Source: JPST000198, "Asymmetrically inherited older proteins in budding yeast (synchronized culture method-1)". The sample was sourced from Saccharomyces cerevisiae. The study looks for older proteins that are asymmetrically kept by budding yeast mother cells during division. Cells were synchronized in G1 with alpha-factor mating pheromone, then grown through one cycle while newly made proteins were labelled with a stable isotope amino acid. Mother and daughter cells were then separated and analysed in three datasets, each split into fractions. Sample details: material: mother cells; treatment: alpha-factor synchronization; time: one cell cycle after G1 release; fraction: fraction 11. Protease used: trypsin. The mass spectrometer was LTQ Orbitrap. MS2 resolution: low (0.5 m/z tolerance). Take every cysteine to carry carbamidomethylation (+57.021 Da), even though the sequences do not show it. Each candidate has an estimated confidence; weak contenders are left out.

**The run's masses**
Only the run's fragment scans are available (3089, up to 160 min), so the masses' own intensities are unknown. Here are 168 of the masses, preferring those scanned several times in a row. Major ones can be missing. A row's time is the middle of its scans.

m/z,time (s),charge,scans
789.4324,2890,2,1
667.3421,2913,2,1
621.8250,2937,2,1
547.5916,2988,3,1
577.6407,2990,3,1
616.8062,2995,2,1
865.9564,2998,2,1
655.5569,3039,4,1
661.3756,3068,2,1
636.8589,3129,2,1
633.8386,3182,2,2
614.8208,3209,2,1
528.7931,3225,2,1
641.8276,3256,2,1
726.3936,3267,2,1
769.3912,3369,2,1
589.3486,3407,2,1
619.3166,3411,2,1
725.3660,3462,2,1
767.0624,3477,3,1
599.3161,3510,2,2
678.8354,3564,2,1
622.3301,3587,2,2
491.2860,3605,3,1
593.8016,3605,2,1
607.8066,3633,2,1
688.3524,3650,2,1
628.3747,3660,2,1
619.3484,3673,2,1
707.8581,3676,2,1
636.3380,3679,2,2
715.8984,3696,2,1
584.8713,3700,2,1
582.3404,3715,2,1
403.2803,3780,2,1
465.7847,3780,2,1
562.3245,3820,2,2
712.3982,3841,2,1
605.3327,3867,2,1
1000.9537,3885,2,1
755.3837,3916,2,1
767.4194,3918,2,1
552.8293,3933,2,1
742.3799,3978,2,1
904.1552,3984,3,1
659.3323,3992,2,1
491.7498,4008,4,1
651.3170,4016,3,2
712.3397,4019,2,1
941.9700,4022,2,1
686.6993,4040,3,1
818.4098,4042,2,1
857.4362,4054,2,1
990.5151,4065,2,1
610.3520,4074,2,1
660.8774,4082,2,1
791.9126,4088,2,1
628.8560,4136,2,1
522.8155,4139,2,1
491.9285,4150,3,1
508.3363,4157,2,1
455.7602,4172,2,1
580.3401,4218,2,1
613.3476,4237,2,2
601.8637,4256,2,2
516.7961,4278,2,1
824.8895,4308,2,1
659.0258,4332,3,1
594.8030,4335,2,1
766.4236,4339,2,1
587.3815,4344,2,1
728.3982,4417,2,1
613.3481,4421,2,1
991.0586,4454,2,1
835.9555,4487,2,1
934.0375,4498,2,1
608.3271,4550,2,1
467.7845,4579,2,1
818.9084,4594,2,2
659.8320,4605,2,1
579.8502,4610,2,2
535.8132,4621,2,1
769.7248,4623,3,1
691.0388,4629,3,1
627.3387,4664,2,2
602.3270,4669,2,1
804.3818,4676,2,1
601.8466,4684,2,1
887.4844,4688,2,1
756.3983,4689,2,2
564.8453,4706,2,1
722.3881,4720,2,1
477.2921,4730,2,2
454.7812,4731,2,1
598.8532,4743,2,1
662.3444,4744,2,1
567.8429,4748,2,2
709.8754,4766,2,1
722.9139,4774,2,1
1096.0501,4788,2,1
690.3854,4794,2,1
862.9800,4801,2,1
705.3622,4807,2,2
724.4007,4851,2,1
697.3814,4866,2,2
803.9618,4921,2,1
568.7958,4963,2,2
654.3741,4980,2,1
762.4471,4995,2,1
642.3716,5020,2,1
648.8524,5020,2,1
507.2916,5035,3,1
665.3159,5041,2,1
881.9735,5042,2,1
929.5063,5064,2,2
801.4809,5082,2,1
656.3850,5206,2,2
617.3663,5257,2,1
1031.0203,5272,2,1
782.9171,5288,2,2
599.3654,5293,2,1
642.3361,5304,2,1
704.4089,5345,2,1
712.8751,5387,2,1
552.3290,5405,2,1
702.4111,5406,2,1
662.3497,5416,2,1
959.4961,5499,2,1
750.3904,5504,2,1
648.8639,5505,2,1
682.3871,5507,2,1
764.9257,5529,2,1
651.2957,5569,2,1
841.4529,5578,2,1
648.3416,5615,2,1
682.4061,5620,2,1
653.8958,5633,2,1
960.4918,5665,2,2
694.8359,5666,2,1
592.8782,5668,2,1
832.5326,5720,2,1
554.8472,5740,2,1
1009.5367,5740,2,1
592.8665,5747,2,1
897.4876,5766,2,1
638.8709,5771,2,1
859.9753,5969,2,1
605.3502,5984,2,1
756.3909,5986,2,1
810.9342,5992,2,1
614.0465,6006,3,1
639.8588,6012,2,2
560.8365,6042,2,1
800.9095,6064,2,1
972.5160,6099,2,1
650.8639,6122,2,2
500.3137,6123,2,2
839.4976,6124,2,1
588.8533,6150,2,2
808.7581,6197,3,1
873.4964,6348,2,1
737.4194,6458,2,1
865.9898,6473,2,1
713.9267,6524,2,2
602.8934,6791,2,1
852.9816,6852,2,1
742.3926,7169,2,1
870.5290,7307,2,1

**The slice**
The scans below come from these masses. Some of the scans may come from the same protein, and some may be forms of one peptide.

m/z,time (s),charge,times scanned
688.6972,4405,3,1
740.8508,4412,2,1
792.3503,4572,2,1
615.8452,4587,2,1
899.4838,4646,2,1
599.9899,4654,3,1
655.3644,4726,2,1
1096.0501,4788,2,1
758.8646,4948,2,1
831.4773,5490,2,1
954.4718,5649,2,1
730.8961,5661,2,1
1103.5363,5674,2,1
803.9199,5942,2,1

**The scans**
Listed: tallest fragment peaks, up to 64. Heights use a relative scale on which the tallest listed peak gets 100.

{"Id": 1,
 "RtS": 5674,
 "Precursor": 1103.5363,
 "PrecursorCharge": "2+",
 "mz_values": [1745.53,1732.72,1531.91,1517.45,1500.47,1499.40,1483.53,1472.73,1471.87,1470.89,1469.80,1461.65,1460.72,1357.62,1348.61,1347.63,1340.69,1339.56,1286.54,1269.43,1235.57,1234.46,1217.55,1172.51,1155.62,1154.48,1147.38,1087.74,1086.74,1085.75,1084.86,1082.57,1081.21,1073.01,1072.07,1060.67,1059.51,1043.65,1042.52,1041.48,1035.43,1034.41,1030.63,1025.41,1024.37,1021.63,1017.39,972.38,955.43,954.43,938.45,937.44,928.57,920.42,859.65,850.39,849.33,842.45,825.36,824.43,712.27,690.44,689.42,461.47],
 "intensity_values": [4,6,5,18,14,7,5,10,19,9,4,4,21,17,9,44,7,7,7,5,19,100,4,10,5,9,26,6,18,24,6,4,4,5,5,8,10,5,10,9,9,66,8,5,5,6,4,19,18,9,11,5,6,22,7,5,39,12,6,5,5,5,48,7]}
Candidate peptides:
1. LNDMSNALLSLNACPMSQVK - 0.99
From: Protein BCH1 (BCH1, Q05029)
Fragment annotation:
m/z 1234.46: y11
m/z 1034.41: y9
m/z 689.42: y6
m/z 1347.63: y12
m/z 849.33: y7
m/z 1147.38: y10
m/z 920.42: y8
m/z 1460.72: y13
m/z 1235.57: y11 isotope
m/z 972.38: b9
m/z 955.43: b9-NH3
m/z 1357.62: b13
m/z 842.45: b8-NH3
m/z 1042.52: b10-NH3
m/z 1172.51: b11
m/z 1059.51: b10
m/z 1041.48: b10-H2O
m/z 1035.43: y9 isotope
m/z 954.43: b9-H2O
m/z 1348.61: y12 isotope
m/z 1154.48: b11-H2O
m/z 1060.67: b10 isotope
m/z 1339.56: b13-H2O
m/z 1286.54: b12
m/z 1732.72: y16
m/z 850.39: y7 isotope
m/z 690.44: y6 isotope
m/z 1043.65: b10-NH3 isotope
m/z 1217.55: y11-NH3
m/z 1017.39: y9-NH3
m/z 1461.65: y13 isotope

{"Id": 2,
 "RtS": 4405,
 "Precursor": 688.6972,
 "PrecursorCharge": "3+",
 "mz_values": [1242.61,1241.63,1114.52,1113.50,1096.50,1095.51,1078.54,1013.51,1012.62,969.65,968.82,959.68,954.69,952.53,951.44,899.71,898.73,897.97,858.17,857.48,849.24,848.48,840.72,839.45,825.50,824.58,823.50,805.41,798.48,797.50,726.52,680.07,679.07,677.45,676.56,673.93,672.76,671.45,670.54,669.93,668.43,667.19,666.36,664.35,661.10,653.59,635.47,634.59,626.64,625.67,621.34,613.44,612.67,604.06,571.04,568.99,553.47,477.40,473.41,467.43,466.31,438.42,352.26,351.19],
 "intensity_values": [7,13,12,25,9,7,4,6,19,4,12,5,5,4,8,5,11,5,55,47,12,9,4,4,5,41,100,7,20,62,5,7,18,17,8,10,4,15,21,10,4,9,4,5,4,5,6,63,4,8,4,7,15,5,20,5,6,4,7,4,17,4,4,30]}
Candidate peptides:
1. RLPVSEDTNTKPLFDFGK - 0.99
From: Nucleoporin NUP1 (NUP1, P20676)
Fragment annotation:
m/z 823.50: y7
m/z 634.59: y11(2+)
m/z 797.50: b7
m/z 857.48: b15(2+)
m/z 824.58: y7 isotope
m/z 351.19: y3
m/z 1113.50: b10
m/z 798.48: b7 isotope
m/z 1012.62: b9
m/z 466.31: y4 or b4
m/z 612.67: b11-H2O(2+)
m/z 1241.63: b11
m/z 1114.52: b10 isotope
m/z 669.93: b12(2+)
m/z 848.48: b15-H2O(2+)
m/z 805.41: y7-H2O
m/z 1242.61: b11 isotope
m/z 553.47: b5
m/z 1013.51: b9 isotope
m/z 959.68: b17(2+)
m/z 954.69: y17(2+)
m/z 664.35: b6-H2O
m/z 897.97: y16(2+)
m/z 352.26: y3 isotope

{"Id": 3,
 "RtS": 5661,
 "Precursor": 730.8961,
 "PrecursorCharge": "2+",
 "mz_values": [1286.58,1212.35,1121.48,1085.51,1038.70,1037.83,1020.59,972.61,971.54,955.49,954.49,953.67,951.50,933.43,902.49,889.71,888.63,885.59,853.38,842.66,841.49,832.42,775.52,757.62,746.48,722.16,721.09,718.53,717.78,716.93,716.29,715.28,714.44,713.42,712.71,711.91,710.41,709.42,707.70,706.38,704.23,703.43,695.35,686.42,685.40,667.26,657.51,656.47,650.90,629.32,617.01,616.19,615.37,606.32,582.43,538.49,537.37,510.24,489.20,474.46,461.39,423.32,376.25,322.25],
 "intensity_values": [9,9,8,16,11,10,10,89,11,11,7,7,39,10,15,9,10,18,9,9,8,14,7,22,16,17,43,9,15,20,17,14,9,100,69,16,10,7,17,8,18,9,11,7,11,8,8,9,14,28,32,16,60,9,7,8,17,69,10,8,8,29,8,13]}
Candidate peptides:
1. IDFISQQLSTFR[Label:13C(6)] - 0.99
From: Peroxisomal membrane protein PEX25 (PEX25, Q02969)
Fragment annotation:
m/z 972.61: y8
m/z 617.01: y10(2+)
m/z 629.32: y5
m/z 757.62: y6
m/z 704.23: b6
m/z 885.59: y7
m/z 1085.51: y9
m/z 832.42: b7
m/z 955.49: y8-NH3
m/z 489.20: b4
m/z 376.25: b3
m/z 461.39: a4

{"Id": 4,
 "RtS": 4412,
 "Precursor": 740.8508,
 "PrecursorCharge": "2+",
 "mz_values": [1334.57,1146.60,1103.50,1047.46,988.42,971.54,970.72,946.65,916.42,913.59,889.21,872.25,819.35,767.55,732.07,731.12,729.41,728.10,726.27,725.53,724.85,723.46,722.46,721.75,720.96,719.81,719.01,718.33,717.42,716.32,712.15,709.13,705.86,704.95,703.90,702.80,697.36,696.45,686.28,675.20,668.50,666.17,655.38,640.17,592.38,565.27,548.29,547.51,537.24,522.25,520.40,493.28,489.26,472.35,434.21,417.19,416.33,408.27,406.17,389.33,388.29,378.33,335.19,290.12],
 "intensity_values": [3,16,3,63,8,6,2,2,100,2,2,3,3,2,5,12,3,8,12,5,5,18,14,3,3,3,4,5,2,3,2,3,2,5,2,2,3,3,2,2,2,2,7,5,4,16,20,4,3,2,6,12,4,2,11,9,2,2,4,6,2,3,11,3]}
Candidate peptides:
1. GNYVMPNLVDACK - 0.99
From: U3 small nucleolar ribonucleoprotein protein IMP4 (IMP4, P53941)
Fragment annotation:
m/z 916.42: y8
m/z 1047.46: y9
m/z 548.29: b5-NH3
m/z 1146.60: y10
m/z 565.27: b5
m/z 493.28: y4
m/z 434.21: b4
m/z 335.19: b3
m/z 417.19: b4-NH3
m/z 988.42: b9
m/z 655.38: y11(2+)
m/z 971.54: b9-NH3
m/z 592.38: y5
m/z 406.17: a4
m/z 537.24: a5
m/z 378.33: y3
m/z 1103.50: b10
m/z 290.12: y2-NH3
m/z 1334.57: b12
m/z 819.35: y7
m/z 416.33: b4-H2O

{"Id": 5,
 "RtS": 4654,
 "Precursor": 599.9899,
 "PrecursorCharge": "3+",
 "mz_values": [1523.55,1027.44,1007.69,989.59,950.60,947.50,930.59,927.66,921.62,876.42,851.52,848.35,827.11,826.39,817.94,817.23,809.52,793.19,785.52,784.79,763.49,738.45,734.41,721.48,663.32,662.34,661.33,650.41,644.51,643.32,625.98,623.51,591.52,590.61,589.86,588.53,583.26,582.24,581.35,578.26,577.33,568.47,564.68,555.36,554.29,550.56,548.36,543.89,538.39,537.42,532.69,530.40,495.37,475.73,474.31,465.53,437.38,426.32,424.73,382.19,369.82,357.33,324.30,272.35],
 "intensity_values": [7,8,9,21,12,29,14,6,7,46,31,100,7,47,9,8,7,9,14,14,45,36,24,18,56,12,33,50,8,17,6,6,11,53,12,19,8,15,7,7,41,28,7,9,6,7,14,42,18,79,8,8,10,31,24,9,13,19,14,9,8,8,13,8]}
Candidate peptides:
1. DLKPGNLLVNADCQLK - 0.99
From: Mitogen-activated protein kinase SLT2/MPK1 (SLT2, Q00772)
Fragment annotation:
m/z 848.35: y7
m/z 663.32: y5
m/z 826.39: b15(2+)
m/z 738.45: b7
m/z 851.52: b8
m/z 475.73: b9(2+)
m/z 947.50: y8
m/z 568.47: b11(2+)
m/z 474.31: y8(2+)
m/z 734.41: y6
m/z 426.32: b8(2+) or a4
m/z 721.48: y13(2+) or b7-NH3
m/z 424.73: y7(2+)
m/z 548.36: y4
m/z 785.52: y14(2+)
m/z 950.60: b9
m/z 369.82: b7(2+)
m/z 357.33: b3
m/z 532.69: b10(2+)
m/z 530.40: y4-H2O
m/z 625.98: b12(2+)

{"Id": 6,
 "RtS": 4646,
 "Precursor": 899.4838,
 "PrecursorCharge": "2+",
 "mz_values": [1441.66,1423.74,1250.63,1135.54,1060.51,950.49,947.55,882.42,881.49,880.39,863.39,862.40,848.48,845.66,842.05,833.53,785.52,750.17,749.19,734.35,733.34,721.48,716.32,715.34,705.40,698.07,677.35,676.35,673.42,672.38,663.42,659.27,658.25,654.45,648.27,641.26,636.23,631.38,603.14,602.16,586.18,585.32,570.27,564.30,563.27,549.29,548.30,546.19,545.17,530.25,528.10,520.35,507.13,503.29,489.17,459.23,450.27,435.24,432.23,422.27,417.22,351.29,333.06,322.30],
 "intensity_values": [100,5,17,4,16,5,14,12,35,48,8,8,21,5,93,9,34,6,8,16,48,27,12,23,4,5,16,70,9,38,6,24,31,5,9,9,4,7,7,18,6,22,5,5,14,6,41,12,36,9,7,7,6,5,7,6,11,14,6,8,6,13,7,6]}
The same neutral mass as scan 5, in a different charge state and at about the same time. The peaks in common include scan 5's b9, y4, y5, y6, y7, y8 and y14(2+).
Candidate peptides:
1. DLKPGNLLVNADCQLK - 0.99
From: Mitogen-activated protein kinase SLT2/MPK1 (SLT2, Q00772)
Fragment annotation:
m/z 1441.66: y13
m/z 842.05: y15(2+)
m/z 548.30: y4
m/z 785.52: y14(2+)
m/z 721.48: b7-NH3 or y13(2+)
m/z 848.48: y7
m/z 1250.63: b12
m/z 1060.51: y9
m/z 734.35: y6
m/z 947.55: y8
m/z 530.25: y4-H2O
m/z 833.53: b8-H2O
m/z 663.42: y5
m/z 549.29: y4 isotope
m/z 1423.74: y13-H2O
m/z 950.49: b9
m/z 1135.54: b11

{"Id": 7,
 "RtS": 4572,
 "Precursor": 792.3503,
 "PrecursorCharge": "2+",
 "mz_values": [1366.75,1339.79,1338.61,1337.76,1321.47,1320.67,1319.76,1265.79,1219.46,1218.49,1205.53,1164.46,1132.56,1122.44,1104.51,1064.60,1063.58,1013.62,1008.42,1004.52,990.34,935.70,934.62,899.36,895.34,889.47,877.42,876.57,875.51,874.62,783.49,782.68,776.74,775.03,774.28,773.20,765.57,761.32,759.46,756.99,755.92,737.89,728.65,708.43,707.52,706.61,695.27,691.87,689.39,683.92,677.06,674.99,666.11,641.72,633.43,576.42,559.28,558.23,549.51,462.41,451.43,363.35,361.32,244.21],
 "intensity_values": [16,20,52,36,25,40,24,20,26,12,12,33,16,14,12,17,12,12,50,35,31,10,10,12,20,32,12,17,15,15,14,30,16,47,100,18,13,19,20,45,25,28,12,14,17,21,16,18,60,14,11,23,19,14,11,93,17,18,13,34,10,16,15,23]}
Candidate peptides:
1. GCTTCDSLLNTWR - 0.99
From: Inositol phosphosphingolipids phospholipase C (ISC1, P40015)
Fragment annotation:
m/z 576.42: y4
m/z 689.39: y5
m/z 1008.42: b9
m/z 1004.52: y8
m/z 462.41: y3
m/z 1164.46: y9
m/z 889.47: y7
m/z 990.34: b9-H2O
m/z 1265.79: y10
m/z 895.34: b8
m/z 558.23: y4-H2O
m/z 695.27: b6
m/z 1366.75: y11
m/z 361.32: y2
m/z 683.92: y11(2+)
m/z 1122.44: b10
m/z 1205.53: b11-H2O
m/z 1104.51: b10-H2O
m/z 633.43: y10(2+)

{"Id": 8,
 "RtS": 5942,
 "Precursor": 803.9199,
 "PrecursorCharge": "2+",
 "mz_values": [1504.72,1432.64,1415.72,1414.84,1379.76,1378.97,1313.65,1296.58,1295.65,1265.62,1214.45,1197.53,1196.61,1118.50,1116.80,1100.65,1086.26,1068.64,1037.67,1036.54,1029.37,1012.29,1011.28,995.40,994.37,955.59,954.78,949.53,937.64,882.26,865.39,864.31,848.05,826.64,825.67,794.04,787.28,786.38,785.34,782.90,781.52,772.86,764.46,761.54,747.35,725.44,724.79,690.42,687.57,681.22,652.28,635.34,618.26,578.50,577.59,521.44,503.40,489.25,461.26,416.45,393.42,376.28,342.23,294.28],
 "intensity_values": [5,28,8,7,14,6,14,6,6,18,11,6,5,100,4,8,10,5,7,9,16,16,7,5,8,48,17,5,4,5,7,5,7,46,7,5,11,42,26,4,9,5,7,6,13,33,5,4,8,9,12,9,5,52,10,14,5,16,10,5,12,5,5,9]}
Candidate peptides:
1. INNFYETFGQVLR[Label:13C(6)] - 0.99
From: A-factor-processing enzyme (STE23, Q06010)
Fragment annotation:
m/z 1118.50: y9
m/z 578.50: y5
m/z 955.59: y8
m/z 826.64: y7
m/z 725.44: y6
m/z 1265.62: y10
m/z 489.25: b4
m/z 1029.37: b8
m/z 521.44: y4
m/z 1379.76: y11
m/z 1313.65: b11
m/z 747.35: y12(2+)
m/z 393.42: y3
m/z 652.28: b5
m/z 1214.45: b10
m/z 1086.26: b9
m/z 461.26: a4
m/z 781.52: b6
m/z 294.28: y2
m/z 635.34: b5-NH3
m/z 1100.65: y9-H2O
m/z 865.39: b7-NH3
m/z 764.46: b6-NH3
m/z 1197.53: b10-NH3
m/z 1296.58: b11-NH3
m/z 1295.65: b11-H2O
m/z 882.26: b7
m/z 342.23: b3
m/z 1196.61: b10-H2O
m/z 503.40: y4-H2O
m/z 1068.64: b9-H2O
m/z 376.28: y3-NH3
m/z 864.31: b7-H2O
m/z 937.64: y8-H2O
m/z 690.42: y11(2+)

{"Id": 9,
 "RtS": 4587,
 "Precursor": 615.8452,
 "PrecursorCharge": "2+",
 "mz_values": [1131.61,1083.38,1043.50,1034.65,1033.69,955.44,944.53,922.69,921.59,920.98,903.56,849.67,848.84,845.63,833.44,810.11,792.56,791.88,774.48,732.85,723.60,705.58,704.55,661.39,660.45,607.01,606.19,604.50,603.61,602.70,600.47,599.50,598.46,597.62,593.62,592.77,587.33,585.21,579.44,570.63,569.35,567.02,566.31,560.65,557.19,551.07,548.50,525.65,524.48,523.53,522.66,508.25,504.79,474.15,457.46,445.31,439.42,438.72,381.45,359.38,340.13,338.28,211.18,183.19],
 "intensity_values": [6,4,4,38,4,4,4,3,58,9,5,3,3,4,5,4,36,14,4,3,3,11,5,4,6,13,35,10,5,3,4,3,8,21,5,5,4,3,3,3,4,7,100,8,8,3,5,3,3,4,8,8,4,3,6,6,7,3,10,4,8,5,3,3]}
Candidate peptides:
1. VPIESTFLYR[Label:13C(6)] - 0.99
From: Inositol phosphosphingolipids phospholipase C (ISC1, P40015)
Fragment annotation:
m/z 566.31: y9(2+)
m/z 921.59: y7
m/z 1034.65: y8
m/z 792.56: y6
m/z 705.58: y5
m/z 604.50: y4
m/z 1131.61: y9
m/z 457.46: y3
m/z 903.56: y7-H2O
m/z 922.69: y7 isotope

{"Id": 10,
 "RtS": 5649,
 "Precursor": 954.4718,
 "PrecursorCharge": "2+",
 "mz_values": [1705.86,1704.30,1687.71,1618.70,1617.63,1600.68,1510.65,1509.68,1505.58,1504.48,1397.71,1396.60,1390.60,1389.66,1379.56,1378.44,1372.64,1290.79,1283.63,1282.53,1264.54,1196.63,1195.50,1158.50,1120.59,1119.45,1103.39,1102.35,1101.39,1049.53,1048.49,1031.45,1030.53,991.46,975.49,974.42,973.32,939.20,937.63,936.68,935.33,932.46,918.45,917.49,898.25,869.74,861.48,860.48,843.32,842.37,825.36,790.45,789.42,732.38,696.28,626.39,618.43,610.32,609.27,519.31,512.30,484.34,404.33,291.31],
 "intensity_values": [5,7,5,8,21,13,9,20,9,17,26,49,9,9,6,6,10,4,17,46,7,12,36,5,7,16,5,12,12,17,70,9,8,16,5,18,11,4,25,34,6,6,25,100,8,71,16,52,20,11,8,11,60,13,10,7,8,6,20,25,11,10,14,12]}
Candidate peptides:
1. LGPMLNSFMGAGNVDISGK - 0.99
From: ATPase GET3 (GET3, Q12154)
Fragment annotation:
m/z 917.49: y10
m/z 869.74: y17(2+)
m/z 1048.49: y11
m/z 789.42: y8
m/z 860.48: y9
m/z 1396.60: y14
m/z 1282.53: y13
m/z 1195.50: y12
m/z 1397.71: y14 isotope
m/z 519.31: y5
m/z 918.45: y10 isotope
m/z 1617.63: b16
m/z 1509.68: y15
m/z 609.27: b6-NH3
m/z 843.32: b8-NH3 or y9-NH3
m/z 974.42: b9-NH3
m/z 1283.63: y13 isotope
m/z 1049.53: y11 isotope
m/z 1119.45: b11
m/z 991.46: b9
m/z 861.48: y9 isotope
m/z 404.33: y4
m/z 732.38: y7
m/z 1600.68: b16-NH3
m/z 291.31: y3
m/z 1196.63: y12 isotope
m/z 790.45: y8 isotope
m/z 842.37: b8-H2O or y9-H2O
m/z 512.30: b5
m/z 484.34: a5
m/z 1372.64: b14-NH3
m/z 696.28: b7-NH3
m/z 1031.45: b10-NH3 or y11-NH3
m/z 1389.66: b14
m/z 1390.60: b14 isotope
m/z 1510.65: y15 isotope
m/z 898.25: y18(2+)
m/z 1618.70: b16 isotope
m/z 618.43: y6
m/z 1120.59: b11 isotope
m/z 626.39: b6
m/z 1264.54: y13-H2O
m/z 1379.56: y14-NH3
m/z 610.32: b6-NH3 isotope
m/z 975.49: b9-NH3 isotope
m/z 1687.71: b17-NH3
m/z 1158.50: b12-H2O

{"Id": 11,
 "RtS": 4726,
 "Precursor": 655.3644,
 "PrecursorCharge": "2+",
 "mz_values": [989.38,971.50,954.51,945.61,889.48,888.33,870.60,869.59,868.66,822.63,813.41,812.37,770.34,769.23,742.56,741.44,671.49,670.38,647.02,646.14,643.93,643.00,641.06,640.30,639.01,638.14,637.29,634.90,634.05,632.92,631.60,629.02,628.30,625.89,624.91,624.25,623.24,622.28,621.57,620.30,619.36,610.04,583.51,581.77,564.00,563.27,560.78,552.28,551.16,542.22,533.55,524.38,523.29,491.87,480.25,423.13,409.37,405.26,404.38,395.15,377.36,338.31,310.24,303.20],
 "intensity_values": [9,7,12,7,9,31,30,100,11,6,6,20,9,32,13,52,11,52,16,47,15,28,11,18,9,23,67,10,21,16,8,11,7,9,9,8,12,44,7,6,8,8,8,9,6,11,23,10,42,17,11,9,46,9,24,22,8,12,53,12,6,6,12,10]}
Candidate peptides:
1. EPTIGAAFLTQR[Label:13C(6)] - 0.98
From: Vacuolar protein sorting-associated protein 21 (VPS21, P36017)
Fragment annotation:
m/z 869.59: y8
m/z 670.38: y5
m/z 741.44: y6
m/z 646.14: p-H2O(2+)
m/z 523.29: y4
m/z 622.28: b7-H2O
m/z 870.60: y8 isotope
m/z 480.25: b5-H2O
m/z 423.13: b4-H2O
m/z 812.37: y7
m/z 640.30: b7
m/z 742.56: y6 isotope
m/z 623.24: b7-H2O isotope
m/z 671.49: y5 isotope
m/z 524.38: y4 isotope
m/z 491.87: y9(2+)
m/z 813.41: y7 isotope

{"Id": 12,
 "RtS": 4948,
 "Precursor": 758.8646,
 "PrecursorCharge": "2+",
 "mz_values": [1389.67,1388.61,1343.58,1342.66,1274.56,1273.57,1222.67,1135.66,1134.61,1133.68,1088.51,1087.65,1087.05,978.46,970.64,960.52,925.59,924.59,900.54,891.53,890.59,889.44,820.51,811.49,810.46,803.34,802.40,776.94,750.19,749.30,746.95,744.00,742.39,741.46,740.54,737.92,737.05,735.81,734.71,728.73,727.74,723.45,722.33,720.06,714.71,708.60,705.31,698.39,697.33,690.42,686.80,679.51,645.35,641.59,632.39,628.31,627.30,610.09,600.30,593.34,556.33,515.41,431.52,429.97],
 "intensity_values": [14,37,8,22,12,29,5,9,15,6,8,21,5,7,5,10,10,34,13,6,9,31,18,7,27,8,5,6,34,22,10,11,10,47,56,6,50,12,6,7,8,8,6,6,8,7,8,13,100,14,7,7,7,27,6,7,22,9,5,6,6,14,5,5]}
Candidate peptides:
1. KDWYNLPFYDR - 0.99
From: Delta-1-pyrroline-5-carboxylate dehydrogenase, mitochondrial (PUT2, P07275)
Fragment annotation:
m/z 697.33: y5
m/z 1388.61: y10
m/z 924.59: y7
m/z 750.19: p-H2O(2+)
m/z 1273.57: y9
m/z 810.46: y6
m/z 1342.66: b10
m/z 1087.65: y8
m/z 820.51: b6
m/z 1389.67: y10 isotope
m/z 690.42: b5-NH3
m/z 900.54: b7-NH3
m/z 698.39: y5 isotope
m/z 1274.56: y9 isotope
m/z 925.59: y7 isotope
m/z 803.34: b6-NH3
m/z 1088.51: y8 isotope
m/z 1343.58: b10 isotope
m/z 811.49: y6 isotope
m/z 593.34: b4
m/z 802.40: b6-H2O
m/z 600.30: y4

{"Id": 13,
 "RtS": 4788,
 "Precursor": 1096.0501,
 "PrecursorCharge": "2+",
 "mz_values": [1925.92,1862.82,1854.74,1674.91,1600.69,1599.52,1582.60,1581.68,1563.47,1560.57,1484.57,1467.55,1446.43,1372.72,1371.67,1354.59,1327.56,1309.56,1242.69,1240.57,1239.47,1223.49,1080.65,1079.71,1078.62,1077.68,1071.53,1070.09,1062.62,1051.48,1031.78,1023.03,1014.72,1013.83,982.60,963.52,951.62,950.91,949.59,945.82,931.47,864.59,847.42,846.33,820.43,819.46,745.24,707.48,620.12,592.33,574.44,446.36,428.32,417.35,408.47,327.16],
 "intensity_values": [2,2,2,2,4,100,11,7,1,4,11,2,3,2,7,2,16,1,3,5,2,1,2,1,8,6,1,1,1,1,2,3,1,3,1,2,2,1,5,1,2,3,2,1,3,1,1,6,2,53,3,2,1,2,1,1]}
Candidate peptides:
1. K[Label:13C(6)]VTGMNNLSCMEIDPSAALK[Label:13C(6)] - 0.99
From: ATPase GET3 (GET3, Q12154)
Fragment annotation:
m/z 1599.52: b14
m/z 592.33: y6
m/z 1327.56: y12
m/z 1582.60: b14-NH3
m/z 1484.57: b13
m/z 1581.68: b14-H2O
m/z 1371.67: b12
m/z 707.48: y7
m/z 1240.57: y11
m/z 949.59: y9
m/z 1600.69: b14 isotope
m/z 820.43: y8
m/z 1242.69: b11
m/z 574.44: y6-H2O
m/z 864.59: b8
m/z 1854.74: b17
m/z 1080.65: y10
m/z 1354.59: b12-NH3
m/z 847.42: b8-NH3
m/z 1372.72: b12 isotope

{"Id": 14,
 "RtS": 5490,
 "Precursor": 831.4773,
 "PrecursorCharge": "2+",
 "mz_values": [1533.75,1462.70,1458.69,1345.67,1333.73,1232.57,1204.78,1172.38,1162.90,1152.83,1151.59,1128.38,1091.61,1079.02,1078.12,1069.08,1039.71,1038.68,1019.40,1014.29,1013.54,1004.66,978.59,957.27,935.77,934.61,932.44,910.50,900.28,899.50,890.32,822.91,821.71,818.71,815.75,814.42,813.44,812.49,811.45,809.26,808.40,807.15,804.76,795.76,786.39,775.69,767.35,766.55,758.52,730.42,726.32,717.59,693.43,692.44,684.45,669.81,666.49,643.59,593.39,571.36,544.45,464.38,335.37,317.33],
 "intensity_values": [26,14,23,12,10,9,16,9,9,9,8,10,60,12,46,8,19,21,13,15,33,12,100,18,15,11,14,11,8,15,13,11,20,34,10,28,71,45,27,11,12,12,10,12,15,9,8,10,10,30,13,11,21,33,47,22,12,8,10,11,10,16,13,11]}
Candidate peptides:
1. KAEELIFTSVNLLGK - 0.99
From: IML2-like protein YKR018C (YKR018C, P36114) (or a close relative)
Fragment annotation:
m/z 978.59: y9
m/z 813.44: b7-H2O
m/z 1091.61: y10
m/z 684.45: b6
m/z 730.42: y7
m/z 1533.75: y14
m/z 1458.69: b13
m/z 1204.78: y11
m/z 932.44: b8
m/z 1462.70: y13
m/z 1019.40: b9
m/z 1345.67: b12
m/z 666.49: b6-H2O
m/z 571.36: b5
m/z 317.33: y3
m/z 758.52: b14(2+) or y14-H2O(2+)
m/z 544.45: y5
m/z 1333.73: y12
m/z 1232.57: b11
m/z 643.59: y6

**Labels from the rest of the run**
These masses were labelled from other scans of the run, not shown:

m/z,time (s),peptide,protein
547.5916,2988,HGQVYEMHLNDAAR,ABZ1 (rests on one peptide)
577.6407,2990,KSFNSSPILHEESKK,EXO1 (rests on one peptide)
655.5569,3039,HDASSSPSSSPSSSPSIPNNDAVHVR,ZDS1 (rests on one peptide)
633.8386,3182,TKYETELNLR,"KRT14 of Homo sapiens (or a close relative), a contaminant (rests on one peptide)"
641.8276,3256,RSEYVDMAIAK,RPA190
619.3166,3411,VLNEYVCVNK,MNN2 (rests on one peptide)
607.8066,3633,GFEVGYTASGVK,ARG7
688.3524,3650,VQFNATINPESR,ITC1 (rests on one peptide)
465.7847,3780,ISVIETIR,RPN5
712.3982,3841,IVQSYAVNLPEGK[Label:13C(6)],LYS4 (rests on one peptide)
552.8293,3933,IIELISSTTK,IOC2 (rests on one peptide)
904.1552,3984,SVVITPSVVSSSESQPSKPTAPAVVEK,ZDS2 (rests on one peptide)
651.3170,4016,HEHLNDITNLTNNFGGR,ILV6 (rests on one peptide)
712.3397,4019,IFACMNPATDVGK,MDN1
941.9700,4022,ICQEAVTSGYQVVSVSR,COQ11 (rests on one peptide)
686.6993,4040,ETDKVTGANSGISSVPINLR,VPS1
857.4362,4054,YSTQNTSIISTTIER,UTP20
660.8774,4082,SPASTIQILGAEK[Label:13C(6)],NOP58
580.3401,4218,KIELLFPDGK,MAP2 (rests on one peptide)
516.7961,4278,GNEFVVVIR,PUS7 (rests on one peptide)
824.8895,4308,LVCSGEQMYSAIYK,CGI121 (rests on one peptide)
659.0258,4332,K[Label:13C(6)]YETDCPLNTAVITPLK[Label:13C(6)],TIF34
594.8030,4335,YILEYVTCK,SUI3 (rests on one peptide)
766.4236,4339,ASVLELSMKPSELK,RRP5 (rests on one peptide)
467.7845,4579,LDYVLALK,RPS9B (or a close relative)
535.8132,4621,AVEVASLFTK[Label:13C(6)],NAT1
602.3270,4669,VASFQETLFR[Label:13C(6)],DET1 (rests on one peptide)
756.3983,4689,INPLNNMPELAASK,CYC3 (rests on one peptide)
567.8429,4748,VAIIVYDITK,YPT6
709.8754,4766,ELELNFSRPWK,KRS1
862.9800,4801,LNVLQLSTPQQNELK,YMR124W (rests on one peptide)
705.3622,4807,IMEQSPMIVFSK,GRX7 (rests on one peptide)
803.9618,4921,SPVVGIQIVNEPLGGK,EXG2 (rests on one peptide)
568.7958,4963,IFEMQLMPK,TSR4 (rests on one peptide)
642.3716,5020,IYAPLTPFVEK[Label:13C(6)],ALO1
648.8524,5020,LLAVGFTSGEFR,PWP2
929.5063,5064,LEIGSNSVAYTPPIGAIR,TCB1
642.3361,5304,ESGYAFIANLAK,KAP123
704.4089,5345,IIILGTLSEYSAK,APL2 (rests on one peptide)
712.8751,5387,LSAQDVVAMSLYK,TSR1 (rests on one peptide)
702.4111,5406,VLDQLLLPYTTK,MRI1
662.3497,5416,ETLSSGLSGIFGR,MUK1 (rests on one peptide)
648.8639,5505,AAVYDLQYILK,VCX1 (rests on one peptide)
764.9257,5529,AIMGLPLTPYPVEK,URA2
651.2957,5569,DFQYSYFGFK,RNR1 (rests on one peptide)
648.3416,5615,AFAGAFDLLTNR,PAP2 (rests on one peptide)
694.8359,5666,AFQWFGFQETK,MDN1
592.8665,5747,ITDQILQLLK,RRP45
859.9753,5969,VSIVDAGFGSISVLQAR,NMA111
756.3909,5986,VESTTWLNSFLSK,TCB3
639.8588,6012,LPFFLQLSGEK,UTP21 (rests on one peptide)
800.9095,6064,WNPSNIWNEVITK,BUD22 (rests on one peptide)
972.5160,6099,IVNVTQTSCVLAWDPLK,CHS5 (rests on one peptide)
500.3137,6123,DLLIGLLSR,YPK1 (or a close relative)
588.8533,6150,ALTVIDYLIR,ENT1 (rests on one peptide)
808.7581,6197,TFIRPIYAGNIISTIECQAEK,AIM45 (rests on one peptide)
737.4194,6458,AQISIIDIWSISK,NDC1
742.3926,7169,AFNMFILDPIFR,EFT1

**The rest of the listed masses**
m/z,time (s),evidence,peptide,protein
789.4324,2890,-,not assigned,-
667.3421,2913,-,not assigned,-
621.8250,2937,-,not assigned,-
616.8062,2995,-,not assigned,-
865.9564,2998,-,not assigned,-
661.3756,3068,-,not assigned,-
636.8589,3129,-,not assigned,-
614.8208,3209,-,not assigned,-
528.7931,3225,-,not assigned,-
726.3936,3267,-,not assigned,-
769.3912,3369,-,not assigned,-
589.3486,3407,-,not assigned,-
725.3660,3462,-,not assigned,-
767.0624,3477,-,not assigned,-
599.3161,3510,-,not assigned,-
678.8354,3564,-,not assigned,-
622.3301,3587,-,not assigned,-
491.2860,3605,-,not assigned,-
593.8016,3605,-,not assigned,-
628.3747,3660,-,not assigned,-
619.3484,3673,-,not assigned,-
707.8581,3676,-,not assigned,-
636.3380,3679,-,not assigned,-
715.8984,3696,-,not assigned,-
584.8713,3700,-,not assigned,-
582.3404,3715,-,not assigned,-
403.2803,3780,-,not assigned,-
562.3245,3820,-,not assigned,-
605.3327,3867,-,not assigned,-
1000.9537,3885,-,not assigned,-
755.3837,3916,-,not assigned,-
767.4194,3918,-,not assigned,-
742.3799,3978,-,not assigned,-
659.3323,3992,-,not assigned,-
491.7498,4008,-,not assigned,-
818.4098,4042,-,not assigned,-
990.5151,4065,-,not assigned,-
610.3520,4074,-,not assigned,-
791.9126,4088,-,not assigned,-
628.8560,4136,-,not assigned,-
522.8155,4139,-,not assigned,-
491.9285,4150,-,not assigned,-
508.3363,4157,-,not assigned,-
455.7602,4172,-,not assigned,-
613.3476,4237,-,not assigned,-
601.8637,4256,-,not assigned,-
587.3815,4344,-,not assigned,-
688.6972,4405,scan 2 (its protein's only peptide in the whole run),RLPVSEDTNTKPLFDFGK,NUP1 (rests on one peptide)
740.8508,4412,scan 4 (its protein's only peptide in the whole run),GNYVMPNLVDACK,IMP4 (rests on one peptide)
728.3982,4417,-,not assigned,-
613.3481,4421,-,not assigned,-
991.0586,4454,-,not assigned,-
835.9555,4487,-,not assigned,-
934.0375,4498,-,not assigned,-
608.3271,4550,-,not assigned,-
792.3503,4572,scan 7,GCTTCDSLLNTWR,ISC1
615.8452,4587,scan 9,VPIESTFLYR[Label:13C(6)],ISC1
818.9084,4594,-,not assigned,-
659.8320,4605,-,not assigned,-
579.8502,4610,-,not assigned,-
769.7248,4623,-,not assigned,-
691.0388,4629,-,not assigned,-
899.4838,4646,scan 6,DLKPGNLLVNADCQLK,SLT2
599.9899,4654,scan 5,DLKPGNLLVNADCQLK,SLT2
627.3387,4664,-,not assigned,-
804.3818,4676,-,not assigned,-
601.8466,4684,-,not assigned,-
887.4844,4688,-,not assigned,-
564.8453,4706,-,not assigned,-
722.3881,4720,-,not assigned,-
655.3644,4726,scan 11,EPTIGAAFLTQR[Label:13C(6)],VPS21
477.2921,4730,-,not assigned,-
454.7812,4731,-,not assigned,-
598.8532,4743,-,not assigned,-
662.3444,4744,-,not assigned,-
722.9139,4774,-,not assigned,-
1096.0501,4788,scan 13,K[Label:13C(6)]VTGMNNLSCMEIDPSAALK[Label:13C(6)],GET3
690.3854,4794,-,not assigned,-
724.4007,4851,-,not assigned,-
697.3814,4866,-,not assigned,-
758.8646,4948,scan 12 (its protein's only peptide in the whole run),KDWYNLPFYDR,PUT2 (rests on one peptide)
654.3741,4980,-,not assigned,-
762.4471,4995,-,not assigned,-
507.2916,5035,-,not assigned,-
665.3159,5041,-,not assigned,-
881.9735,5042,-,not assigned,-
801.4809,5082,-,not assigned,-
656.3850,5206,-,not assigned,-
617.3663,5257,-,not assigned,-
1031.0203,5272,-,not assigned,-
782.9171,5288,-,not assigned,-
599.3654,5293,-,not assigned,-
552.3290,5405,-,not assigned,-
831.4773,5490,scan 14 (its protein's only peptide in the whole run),KAEELIFTSVNLLGK,YKR018C (or a close relative) (rests on one peptide)
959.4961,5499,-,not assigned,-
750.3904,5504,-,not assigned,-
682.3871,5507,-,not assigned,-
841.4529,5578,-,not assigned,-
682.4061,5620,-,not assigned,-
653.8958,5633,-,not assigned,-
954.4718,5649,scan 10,LGPMLNSFMGAGNVDISGK,GET3
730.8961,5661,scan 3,IDFISQQLSTFR[Label:13C(6)],PEX25
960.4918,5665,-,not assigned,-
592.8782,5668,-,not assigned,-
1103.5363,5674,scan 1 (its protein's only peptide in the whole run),LNDMSNALLSLNACPMSQVK,BCH1 (rests on one peptide)
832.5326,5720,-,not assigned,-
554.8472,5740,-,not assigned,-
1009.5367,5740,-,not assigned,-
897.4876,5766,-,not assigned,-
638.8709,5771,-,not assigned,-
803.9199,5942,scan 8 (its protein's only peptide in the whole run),INNFYETFGQVLR[Label:13C(6)],STE23 (rests on one peptide)
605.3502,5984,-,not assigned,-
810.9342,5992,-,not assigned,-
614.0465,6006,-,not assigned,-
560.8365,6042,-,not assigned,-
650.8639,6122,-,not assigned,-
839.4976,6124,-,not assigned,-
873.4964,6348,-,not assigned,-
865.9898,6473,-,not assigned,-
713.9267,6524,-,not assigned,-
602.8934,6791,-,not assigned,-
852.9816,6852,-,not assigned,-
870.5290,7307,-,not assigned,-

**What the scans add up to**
- Scans 7 and 9: 2 peptides of Inositol phosphosphingolipids phospholipase C (ISC1, P40015). These scans cover residues 140-149 and 278-290 of its 477 residues.
- Scans 10 and 13: 2 peptides of ATPase GET3 (GET3, Q12154). These scans cover residues 76-95 and 197-215 of its 354 residues.